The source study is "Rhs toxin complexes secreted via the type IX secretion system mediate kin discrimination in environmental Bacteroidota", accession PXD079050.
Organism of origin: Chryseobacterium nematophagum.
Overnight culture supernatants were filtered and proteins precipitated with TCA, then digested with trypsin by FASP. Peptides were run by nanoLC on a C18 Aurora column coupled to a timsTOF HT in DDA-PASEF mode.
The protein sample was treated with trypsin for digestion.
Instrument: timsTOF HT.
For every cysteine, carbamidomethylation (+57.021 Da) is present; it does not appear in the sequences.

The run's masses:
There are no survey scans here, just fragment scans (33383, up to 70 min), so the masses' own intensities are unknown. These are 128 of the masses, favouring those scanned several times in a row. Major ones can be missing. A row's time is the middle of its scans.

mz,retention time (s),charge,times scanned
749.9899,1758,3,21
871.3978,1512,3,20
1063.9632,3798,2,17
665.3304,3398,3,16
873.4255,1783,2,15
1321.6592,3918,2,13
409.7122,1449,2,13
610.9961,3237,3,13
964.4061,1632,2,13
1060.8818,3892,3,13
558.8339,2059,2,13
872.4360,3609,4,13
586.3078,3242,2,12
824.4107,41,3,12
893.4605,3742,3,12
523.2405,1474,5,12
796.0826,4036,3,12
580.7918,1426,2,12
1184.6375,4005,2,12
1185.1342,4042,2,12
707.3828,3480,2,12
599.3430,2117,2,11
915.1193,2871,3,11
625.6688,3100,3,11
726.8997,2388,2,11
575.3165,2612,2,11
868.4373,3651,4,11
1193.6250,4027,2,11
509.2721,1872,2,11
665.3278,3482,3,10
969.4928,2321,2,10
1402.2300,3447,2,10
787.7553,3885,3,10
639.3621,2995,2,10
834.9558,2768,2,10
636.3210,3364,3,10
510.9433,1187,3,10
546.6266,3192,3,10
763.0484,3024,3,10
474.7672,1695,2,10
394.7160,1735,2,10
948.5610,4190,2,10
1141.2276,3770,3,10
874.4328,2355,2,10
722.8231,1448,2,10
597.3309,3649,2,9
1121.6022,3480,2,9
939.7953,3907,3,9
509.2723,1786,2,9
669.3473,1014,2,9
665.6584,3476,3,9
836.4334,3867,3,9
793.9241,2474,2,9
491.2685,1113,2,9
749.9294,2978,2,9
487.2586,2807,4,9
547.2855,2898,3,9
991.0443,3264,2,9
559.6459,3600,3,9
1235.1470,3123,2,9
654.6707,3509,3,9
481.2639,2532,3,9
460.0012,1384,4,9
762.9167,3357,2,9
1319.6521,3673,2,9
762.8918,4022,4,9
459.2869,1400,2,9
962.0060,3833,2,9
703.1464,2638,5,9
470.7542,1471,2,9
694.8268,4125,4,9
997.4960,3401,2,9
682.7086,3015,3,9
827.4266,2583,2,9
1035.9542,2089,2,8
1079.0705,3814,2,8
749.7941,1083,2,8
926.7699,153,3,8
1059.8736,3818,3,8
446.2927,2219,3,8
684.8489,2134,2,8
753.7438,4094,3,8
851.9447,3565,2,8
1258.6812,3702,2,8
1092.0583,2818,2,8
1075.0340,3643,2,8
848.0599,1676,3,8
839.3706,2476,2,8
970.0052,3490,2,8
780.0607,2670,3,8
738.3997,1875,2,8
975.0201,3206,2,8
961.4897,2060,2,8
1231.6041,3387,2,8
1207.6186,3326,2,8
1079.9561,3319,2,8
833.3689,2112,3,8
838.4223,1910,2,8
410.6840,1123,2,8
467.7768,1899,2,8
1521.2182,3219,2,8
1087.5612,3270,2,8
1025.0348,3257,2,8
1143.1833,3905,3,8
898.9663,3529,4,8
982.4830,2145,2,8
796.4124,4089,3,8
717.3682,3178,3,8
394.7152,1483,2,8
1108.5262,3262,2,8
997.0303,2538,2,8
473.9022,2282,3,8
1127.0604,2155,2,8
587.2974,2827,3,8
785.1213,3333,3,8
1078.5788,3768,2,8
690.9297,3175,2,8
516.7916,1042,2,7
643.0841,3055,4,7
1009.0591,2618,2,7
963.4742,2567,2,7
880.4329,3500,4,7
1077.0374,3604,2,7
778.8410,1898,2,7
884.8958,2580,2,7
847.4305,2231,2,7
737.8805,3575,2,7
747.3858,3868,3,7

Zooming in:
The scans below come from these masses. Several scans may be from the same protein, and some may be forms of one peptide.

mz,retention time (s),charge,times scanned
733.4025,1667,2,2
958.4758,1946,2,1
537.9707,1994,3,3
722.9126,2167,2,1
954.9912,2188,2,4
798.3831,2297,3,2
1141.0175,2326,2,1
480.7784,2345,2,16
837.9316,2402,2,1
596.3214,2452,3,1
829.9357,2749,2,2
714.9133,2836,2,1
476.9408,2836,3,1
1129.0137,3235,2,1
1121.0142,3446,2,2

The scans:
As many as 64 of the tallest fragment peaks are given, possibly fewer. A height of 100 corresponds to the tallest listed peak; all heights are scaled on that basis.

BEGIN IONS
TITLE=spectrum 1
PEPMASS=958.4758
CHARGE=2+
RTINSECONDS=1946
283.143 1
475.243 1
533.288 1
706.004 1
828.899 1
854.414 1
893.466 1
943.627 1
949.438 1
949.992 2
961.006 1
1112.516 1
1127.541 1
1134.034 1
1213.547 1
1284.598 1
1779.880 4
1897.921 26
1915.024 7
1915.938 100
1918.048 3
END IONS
Peak assignments: 949.438 (y8) | 1112.516 (y9 +Y) | 1213.547 (y10 +T) | 1284.598 (y11 +A) | 533.288 (b5) | 475.243 (b9-18(2+)) | 1915.938 (precursor)
Assignment: HPNALVATYINCNAETK (0.90)
Source protein: Quinolinate synthase (nadA, A0A3M7L5C0)

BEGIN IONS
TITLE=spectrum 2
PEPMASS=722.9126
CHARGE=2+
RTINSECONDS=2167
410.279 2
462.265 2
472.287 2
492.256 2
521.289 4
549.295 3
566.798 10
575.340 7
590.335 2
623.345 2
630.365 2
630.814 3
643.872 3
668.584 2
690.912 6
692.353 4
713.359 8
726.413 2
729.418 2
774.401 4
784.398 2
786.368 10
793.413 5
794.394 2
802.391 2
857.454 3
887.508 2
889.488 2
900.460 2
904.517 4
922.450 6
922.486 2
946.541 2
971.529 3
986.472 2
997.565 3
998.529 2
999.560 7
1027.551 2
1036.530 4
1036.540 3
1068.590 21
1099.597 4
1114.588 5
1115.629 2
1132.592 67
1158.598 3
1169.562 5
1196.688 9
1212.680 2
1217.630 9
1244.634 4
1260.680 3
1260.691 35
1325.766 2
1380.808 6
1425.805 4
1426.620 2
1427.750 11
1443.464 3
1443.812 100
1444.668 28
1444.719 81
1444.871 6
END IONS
Peak assignments: 575.340 (y5) | 793.413 (y7 +AM(ox)) | 922.450 (y8 +E) | 1132.592 (y10 +PI) | 566.798 (y10(2+)) | 1260.691 (y11 +K) | 410.279 (b4) | 729.418 (y7-64) | 1068.590 (y10-64) | 1114.588 (y10-18) | 1196.688 (y11-64) | 690.912 (precursor-64(2+))
Assignment: ALKPIEAM(ox)LDLSK (0.99)
Source protein: Quinolinate synthase (nadA, A0A3M7L5C0)

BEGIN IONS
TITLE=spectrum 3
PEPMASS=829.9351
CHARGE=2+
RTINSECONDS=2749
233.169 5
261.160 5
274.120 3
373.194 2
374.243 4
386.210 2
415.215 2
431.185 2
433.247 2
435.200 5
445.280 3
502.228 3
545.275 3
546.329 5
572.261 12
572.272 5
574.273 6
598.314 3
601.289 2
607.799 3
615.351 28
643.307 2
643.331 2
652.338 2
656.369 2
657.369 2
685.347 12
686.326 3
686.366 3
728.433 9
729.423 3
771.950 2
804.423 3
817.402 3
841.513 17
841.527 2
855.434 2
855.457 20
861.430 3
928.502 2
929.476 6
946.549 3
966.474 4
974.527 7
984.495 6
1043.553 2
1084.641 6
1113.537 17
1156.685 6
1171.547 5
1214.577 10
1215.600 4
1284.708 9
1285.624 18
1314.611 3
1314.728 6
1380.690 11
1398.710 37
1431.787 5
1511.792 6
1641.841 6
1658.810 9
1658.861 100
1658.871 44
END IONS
Peak assignments: 435.200 (y3 +EMR) | 572.261 (y4 +H) | 685.347 (y5 +L) | 855.457 (y7 +GI) | 984.495 (y8 +E) | 1113.537 (y9 +E) | 1214.577 (y10 +T) | 607.799 (y10(2+)) | 1285.624 (y11 +A) | 643.307 (y11(2+)) | 1398.710 (y12 +I) | 1511.792 (y13 +I) | 261.160 (b2 +FI) | 374.243 (b3 +I) | 445.280 (b4 +A) | 546.329 (b5 +T) | 804.423 (b7 +EE) | 861.430 (b8 +G) | 974.527 (b9 +I) | 966.474 (y8-18) | 1380.690 (y12-18) | 657.369 (b6-18) | 233.169 (a2) | 1658.861 (precursor)
Assignment: FIIATEEGILHEMR (0.99)
Source protein: Quinolinate synthase (nadA, A0A3M7L5C0)

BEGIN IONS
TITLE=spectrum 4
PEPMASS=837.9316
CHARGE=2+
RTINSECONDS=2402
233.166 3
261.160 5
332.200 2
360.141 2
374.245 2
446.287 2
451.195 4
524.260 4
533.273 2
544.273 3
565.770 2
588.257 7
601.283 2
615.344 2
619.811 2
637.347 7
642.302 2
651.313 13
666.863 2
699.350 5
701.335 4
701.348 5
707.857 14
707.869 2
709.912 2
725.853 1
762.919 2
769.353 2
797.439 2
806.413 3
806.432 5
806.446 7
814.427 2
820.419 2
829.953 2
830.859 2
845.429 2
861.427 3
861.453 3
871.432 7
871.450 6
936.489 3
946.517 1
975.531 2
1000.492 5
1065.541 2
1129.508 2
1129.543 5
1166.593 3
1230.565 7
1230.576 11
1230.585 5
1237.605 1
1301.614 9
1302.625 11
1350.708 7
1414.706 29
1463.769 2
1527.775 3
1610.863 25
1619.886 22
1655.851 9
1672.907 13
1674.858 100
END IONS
Relative to scan 3, this peptide measures about 15.99 Da heavier. Recurring here: that scan's b2, b3 and b8. Shifted by that mass: scan 3's y3 to 451.195, y4 to 588.257, y5 to 701.335, y7 to 871.450, y8 to 1000.492.
Peak assignments: 451.195 (y3 +EM(ox)R) | 588.257 (y4 +H) | 701.335 (y5 +L) | 814.427 (y6 +I) | 871.450 (y7 +G) | 1000.492 (y8 +E) | 1129.543 (y9 +E) | 1230.576 (y10 +T) | 1301.614 (y11 +A) | 651.313 (y11(2+)) | 1414.706 (y12 +I) | 707.857 (y12(2+)) | 1527.775 (y13 +I) | 261.160 (b2 +FI) | 374.245 (b3 +I) | 861.427 (b8) | 524.260 (y4-64) | 637.347 (y5-64) | 936.489 (y8-64) | 1065.541 (y9-64) | 642.302 (y11-18(2+)) | 1350.708 (y12-64) | 699.350 (y12-17(2+)) | 233.166 (a2) | 1674.858 (precursor) | 360.141 (internal-TEE) | 1302.625 (y11 M+1)
Assignment: FIIATEEGILHEM(ox)R (0.99)
Source protein: Quinolinate synthase (nadA, A0A3M7L5C0)

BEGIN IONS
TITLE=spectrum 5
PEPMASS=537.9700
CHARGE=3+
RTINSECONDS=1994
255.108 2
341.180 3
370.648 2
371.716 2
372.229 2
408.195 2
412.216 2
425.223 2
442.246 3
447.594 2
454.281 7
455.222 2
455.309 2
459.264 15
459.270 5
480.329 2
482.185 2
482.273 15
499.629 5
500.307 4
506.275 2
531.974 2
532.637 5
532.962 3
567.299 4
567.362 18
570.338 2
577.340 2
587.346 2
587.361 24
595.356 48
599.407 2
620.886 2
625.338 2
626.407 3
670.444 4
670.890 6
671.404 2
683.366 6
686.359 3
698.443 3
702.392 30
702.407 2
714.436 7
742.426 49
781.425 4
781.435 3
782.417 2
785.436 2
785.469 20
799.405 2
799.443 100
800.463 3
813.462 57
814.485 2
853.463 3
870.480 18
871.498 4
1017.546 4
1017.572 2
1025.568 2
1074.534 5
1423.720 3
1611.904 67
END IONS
Peak assignments: 459.270 (y4) | 587.361 (y5 +K) | 702.392 (y6 +D) | 799.443 (y7 +P) | 870.480 (y8 +A) | 1017.546 (y9 +F) | 670.890 (y12(2+) +PII) | 447.594 (y12(3+)) | 499.629 (y13(3+) +R) | 482.273 (b4) | 595.356 (b5 +I) | 742.426 (b6 +F) | 371.716 (b6(2+)) | 813.462 (b7 +A) | 442.246 (y4-17) | 570.338 (y5-17) | 781.435 (y7-18) | 782.417 (y7-17) | 255.108 (b2-17) | 577.340 (b5-18) | 625.338 (b11-18(2+)) | 454.281 (a4) | 567.362 (a5) | 714.436 (a6) | 785.469 (a7) | 1611.904 (precursor) | 341.180 (internal-PDK) | 455.222 (internal-PDKN) | 480.329 (internal-RPII)
Assignment: DRPIIFAPDKNLGR (0.99)
Source protein: Quinolinate synthase (nadA, A0A3M7L5C0)

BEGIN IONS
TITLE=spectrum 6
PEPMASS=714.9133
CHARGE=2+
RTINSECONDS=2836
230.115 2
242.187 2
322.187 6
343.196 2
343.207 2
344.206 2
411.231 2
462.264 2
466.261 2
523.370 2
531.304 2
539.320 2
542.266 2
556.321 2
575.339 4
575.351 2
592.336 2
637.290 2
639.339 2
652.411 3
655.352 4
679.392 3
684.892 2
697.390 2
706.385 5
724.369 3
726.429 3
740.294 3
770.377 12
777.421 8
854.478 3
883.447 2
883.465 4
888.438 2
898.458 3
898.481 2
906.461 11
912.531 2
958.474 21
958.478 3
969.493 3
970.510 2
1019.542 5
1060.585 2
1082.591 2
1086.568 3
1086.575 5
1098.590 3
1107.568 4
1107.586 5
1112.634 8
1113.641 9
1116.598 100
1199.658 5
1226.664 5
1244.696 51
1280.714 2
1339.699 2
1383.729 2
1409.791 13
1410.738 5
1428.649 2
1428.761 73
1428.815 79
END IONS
Against scan 2, this peptide measures about 16.00 Da lighter. Recurring here: that scan's y5. Shifted by that mass: scan 2's y7 to 777.421, y8 to 906.461, y10 to 1116.598, y11 to 1244.696.
Peak assignments: 462.264 (y4) | 575.339 (y5 +L) | 706.385 (y6 +M) | 777.421 (y7 +A) | 906.461 (y8 +E) | 1019.542 (y9 +I) | 1116.598 (y10 +P) | 1244.696 (y11 +K) | 679.392 (y12(2+) +L) | 523.370 (b5) | 652.411 (b6 +E) | 854.478 (b8 +AM) | 1082.591 (b10 +LD) | 888.438 (y8-18) | 1098.590 (y10-18) | 1226.664 (y11-18) | 1428.815 (precursor) | 542.266 (internal-PIEAM) | 655.352 (internal-PIEAML)
Assignment: ALKPIEAMLDLSK (0.99)
Source protein: Quinolinate synthase (nadA, A0A3M7L5C0)

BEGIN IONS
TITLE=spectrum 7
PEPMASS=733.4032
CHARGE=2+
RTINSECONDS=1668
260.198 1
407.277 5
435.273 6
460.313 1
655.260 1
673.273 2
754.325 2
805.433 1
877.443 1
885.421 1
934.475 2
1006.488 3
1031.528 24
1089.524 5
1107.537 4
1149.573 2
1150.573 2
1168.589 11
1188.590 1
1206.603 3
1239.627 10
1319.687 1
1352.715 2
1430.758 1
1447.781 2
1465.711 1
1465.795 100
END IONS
Peak assignments: 260.198 (y2 +LK) | 460.313 (y4 +TV) | 805.433 (y7 +SEE) | 934.475 (y8 +E) | 1031.528 (y9 +P) | 1168.589 (y10 +H) | 1239.627 (y11 +A) | 1352.715 (y12 +I) | 435.273 (b4) | 877.443 (b8) | 1006.488 (b9 +E) | 1107.537 (b10 +T) | 1206.603 (b11 +V) | 1319.687 (b12 +L) | 1150.573 (y10-18) | 1089.524 (b10-18) | 1188.590 (b11-18) | 407.277 (a4) | 1465.795 (precursor) | 673.273 (internal-PESEET)
Assignment: LIAHPESEETVLK (0.99)
Source protein: Quinolinate synthase (nadA, A0A3M7L5C0)

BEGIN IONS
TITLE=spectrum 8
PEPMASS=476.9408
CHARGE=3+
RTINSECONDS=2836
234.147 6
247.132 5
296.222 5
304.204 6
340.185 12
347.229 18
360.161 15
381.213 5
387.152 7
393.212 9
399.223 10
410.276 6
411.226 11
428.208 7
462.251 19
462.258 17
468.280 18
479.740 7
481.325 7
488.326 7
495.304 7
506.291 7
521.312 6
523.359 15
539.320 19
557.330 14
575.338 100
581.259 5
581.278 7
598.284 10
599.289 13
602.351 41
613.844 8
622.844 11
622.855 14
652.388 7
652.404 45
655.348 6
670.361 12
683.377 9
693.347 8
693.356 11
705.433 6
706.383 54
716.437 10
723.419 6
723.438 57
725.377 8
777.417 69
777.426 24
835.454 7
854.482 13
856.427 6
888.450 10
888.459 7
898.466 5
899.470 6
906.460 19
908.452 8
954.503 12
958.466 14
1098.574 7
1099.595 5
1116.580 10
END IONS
The same neutral mass as scan 6, in a different charge state and at about the same time. Shared peaks include that scan's b6, b8, y4, y5, y6, y7, y8 and y10.
Peak assignments: 234.147 (y2 +SK) | 347.229 (y3 +L) | 462.258 (y4 +D) | 575.338 (y5 +L) | 706.383 (y6 +M) | 777.417 (y7 +A) | 906.460 (y8 +E) | 1116.580 (y10 +PI) | 622.844 (y11(2+) +K) | 410.276 (b4) | 523.359 (b5 +I) | 652.404 (b6 +E) | 723.438 (b7 +A) | 854.482 (b8 +M) | 557.330 (y5-18) | 888.450 (y8-18) | 1098.574 (y10-18) | 613.844 (y11-18(2+)) | 705.433 (b7-18) | 340.185 (internal-PIE) | 360.161 (internal-MLD) | 411.226 (internal-PIEA) | 468.280 (internal-KPIE) | 655.348 (internal-PIEAML)
Assignment: ALKPIEAMLDLSK (0.99)
Source protein: Quinolinate synthase (nadA, A0A3M7L5C0)

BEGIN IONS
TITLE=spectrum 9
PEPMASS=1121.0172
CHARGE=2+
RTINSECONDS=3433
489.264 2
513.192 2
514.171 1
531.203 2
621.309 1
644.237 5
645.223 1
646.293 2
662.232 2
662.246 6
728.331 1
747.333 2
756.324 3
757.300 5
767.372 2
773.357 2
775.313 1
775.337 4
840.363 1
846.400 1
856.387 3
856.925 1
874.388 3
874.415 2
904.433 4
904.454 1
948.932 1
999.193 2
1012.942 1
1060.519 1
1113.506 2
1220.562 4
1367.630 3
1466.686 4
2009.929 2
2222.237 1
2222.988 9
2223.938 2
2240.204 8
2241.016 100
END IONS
Peak assignments: 489.264 (y5) | 767.372 (y7 +FM) | 904.433 (y8 +H) | 1060.519 (y10 +GV) | 1220.562 (y11 +C) | 1367.630 (y12 +F) | 1466.686 (y13 +V) | 948.932 (y17(2+)) | 531.203 (b5) | 662.246 (b6 +M) | 775.337 (b7 +I) | 874.388 (b8 +V) | 513.192 (b5-18) | 514.171 (b5-17) | 644.237 (b6-18) | 645.223 (b6-17) | 856.387 (b8-18) | 747.333 (a7) | 846.400 (a8) | 2241.016 (precursor)
Assignment: ETNADMIVFCGVHFMAEAAK (0.99)
Source protein: Quinolinate synthase (nadA, A0A3M7L5C0)

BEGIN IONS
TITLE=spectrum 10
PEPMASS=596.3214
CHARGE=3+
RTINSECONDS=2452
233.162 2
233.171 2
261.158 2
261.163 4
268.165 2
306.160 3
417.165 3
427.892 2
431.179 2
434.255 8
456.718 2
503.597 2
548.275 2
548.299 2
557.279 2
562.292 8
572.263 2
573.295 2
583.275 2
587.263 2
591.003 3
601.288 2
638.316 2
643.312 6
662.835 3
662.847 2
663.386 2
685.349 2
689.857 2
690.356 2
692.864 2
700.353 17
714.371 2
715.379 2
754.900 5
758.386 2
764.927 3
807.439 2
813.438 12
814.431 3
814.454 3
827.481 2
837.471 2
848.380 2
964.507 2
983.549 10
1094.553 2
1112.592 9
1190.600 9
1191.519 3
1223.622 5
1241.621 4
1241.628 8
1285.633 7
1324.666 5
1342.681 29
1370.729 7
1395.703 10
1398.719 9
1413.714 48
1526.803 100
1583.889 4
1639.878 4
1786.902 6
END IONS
Against scan 3, this peptide measures about 128.09 Da heavier. Recurring here: that scan's b2. Shifted by that mass: scan 3's y4 to 700.353 (y5 here), y5 to 813.438 (y6 here), y7 to 983.549 (y8 here), y8 to 1112.592 (y9 here), y9 to 1241.628 (y10 here).
Peak assignments: 434.255 (y3 +MRK) | 700.353 (y5 +HE) | 813.438 (y6 +L) | 983.549 (y8 +GI) | 1112.592 (y9 +E) | 1241.628 (y10 +E) | 1342.681 (y11 +T) | 1413.714 (y12 +A) | 1526.803 (y13 +I) | 1639.878 (y14 +I) | 261.158 (b2 +FI) | 548.275 (y9-17(2+)) | 1223.622 (y10-18) | 1324.666 (y11-18) | 662.835 (y11-18(2+)) | 1395.703 (y12-18) | 754.900 (y13-18(2+)) | 233.162 (a2) | 431.179 (internal-ATEE)
Assignment: FIIATEEGILHEMRK (0.99)
Source protein: Quinolinate synthase (nadA, A0A3M7L5C0)

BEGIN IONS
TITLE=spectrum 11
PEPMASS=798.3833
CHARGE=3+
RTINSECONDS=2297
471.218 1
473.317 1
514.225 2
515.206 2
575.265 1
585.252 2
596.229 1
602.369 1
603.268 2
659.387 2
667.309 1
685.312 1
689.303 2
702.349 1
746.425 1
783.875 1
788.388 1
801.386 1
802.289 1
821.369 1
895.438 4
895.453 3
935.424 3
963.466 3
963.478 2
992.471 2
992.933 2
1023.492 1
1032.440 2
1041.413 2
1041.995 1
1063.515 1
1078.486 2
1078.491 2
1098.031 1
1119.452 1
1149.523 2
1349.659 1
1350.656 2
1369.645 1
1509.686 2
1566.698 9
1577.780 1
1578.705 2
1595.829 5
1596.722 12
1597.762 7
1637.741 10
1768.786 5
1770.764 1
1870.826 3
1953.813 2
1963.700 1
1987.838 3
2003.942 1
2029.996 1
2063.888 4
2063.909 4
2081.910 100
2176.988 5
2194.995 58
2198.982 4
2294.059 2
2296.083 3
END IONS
Peak assignments: 473.317 (y4) | 602.369 (y5 +E) | 659.387 (y6 +G) | 746.425 (y7 +S) | 963.466 (y9 +GC) | 1078.491 (y10 +D) | 1149.523 (y11 +A) | 575.265 (y11(2+)) | 1349.659 (y13 +SL) | 1509.686 (y14 +C) | 1566.698 (y15 +G) | 1637.741 (y16 +A) | 1768.786 (y17 +M) | 935.424 (y18(2+) +T) | 992.933 (y19(2+) +D) | 2081.910 (y20 +P) | 2194.995 (y21 +L) | 2294.059 (y22 +V) | 2063.888 (y20-18) | 1032.440 (y20-18(2+)) | 2176.988 (y21-18) | 1350.656 (y13 M+1)
Assignment: VVLPDTMAGCSLADGCSGEGLRK (0.99)
Source protein: Quinolinate synthase (nadA, A0A3M7L5C0)

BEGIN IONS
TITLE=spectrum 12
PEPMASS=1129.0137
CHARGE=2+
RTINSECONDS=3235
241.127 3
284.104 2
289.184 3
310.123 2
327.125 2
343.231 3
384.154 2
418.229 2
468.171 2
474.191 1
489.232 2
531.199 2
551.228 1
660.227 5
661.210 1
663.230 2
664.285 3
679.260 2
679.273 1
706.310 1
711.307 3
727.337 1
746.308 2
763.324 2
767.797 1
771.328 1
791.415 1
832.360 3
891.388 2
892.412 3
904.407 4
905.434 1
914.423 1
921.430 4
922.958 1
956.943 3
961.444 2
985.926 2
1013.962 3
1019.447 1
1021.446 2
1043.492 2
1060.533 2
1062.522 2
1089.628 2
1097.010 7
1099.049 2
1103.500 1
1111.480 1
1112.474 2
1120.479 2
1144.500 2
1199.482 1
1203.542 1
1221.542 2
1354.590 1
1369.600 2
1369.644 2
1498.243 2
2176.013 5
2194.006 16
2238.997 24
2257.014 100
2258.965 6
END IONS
Compared with scan 9, the neutral mass is about 15.99 Da heavier. The peaks in common include that scan's b5 and y10. Shifted by that mass, divided by the ion's charge: scan 9's y17(2+) to 956.943.
Peak assignments: 289.184 (y3 +AAK) | 418.229 (y4 +E) | 1060.533 (y10) | 921.430 (y16(2+)) | 956.943 (y17(2+) +A) | 1013.962 (y18(2+) +N) | 531.199 (b5) | 1043.492 (y10-17) | 1203.542 (y11-17) | 327.125 (b3-18) | 660.227 (b6-18) | 661.210 (b6-17) | 1019.447 (b9-18) | 1097.010 (precursor-64(2+)) | 1120.479 (precursor-17(2+)) | 2257.014 (precursor)
Assignment: ETNADM(ox)IVFCGVHFMAEAAK (0.90)
Source protein: Quinolinate synthase (nadA, A0A3M7L5C0)

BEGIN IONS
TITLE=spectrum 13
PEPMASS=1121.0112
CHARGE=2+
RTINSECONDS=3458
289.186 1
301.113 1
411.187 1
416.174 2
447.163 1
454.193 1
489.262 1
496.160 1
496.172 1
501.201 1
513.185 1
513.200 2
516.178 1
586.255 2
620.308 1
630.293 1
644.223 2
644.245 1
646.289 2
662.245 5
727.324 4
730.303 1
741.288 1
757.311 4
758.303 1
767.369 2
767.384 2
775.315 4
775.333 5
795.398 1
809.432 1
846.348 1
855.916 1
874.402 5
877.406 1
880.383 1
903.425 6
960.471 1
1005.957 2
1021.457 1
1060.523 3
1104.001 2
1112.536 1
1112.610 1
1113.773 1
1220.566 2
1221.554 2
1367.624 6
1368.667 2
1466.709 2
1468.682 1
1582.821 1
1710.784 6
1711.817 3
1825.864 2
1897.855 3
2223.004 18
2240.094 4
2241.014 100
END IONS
Same precursor as scan 9 and at about the same time. Recurring here: that scan's b7, b8, y5, y7, y10, y11, y12 and y13.
Peak assignments: 289.186 (y3 +AAK) | 489.262 (y5 +AE) | 620.308 (y6 +M) | 767.369 (y7 +F) | 1060.523 (y10 +GVH) | 1220.566 (y11 +C) | 1367.624 (y12 +F) | 1466.709 (y13 +V) | 1710.784 (y15 +MI) | 855.916 (y15(2+)) | 1825.864 (y16 +D) | 1005.957 (y18(2+) +NA) | 416.174 (b4) | 662.245 (b6 +DM) | 775.333 (b7 +I) | 874.402 (b8 +V) | 1021.457 (b9 +F) | 513.200 (b5-18) | 644.245 (b6-18) | 757.311 (b7-18) | 758.303 (b7-17) | 2241.014 (precursor) | 301.113 (internal-NAD)
Assignment: ETNADMIVFCGVHFMAEAAK (0.99)
Source protein: Quinolinate synthase (nadA, A0A3M7L5C0)

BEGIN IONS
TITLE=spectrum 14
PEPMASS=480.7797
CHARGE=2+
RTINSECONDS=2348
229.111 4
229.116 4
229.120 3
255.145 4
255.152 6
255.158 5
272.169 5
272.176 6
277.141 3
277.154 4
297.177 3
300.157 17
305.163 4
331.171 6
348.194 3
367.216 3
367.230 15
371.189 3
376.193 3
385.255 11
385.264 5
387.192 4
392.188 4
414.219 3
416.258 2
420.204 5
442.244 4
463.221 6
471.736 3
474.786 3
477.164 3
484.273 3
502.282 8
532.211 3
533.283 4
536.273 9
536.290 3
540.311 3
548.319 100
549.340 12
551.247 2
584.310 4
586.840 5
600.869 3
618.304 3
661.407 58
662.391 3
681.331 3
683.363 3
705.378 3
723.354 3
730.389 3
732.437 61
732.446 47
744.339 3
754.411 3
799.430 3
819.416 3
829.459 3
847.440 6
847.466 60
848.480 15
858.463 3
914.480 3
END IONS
Peak assignments: no assignments
Assignment: unidentified

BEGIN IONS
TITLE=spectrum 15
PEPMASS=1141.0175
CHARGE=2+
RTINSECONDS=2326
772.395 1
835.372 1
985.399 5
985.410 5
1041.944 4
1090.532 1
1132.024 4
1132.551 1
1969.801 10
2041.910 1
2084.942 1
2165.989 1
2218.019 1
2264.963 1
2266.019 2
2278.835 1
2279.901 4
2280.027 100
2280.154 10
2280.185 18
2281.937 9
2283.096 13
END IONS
Peak assignments: 835.372 (y8) | 1969.801 (y19) | 985.410 (y19(2+)) | 1041.944 (y20(2+) +L) | 772.395 (b7) | 1132.024 (precursor-18(2+))
Assignment: VVLPDTM(ox)AGCSLADGCSGEGLR (0.60); else none of these (0.40)
Source protein: Quinolinate synthase (nadA, A0A3M7L5C0), if the peptide is right

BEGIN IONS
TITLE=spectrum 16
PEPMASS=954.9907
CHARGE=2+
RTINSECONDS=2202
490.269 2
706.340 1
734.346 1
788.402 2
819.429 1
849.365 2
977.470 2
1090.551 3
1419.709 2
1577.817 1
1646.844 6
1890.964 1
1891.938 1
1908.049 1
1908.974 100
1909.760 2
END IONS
Peak assignments: no assignments
Assignment: no peptide assigned

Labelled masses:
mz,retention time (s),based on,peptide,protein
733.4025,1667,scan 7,LIAHPESEETVLK,nadA
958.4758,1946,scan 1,HPNALVATYINCNAETK,nadA
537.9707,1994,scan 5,DRPIIFAPDKNLGR,nadA
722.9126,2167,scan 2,ALKPIEAM(ox)LDLSK,nadA
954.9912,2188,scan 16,not assigned,-
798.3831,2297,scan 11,VVLPDTMAGCSLADGCSGEGLRK,nadA
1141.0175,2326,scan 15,VVLPDTM(ox)AGCSLADGCSGEGLR (uncertain),"nadA, if the peptide is right"
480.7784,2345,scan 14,not assigned,-
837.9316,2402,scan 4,FIIATEEGILHEM(ox)R,nadA
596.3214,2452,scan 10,FIIATEEGILHEMRK,nadA
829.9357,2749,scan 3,FIIATEEGILHEMR,nadA
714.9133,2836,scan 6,ALKPIEAMLDLSK,nadA
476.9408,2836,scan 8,ALKPIEAMLDLSK,nadA
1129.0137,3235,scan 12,ETNADM(ox)IVFCGVHFMAEAAK,nadA
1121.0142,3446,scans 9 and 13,ETNADMIVFCGVHFMAEAAK,nadA

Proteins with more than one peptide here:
- Scans 1, 2, 3, 4, 5, 6, 7, 8, 9, 10, 11, 12 and 13: 8 peptides of Quinolinate synthase (nadA, A0A3M7L5C0). These scans cover residues 76-95, 103-125, 130-146, 168-181, 221-233, 256-270 and 324-336 of its 339 residues. Scan 15 may belong here too.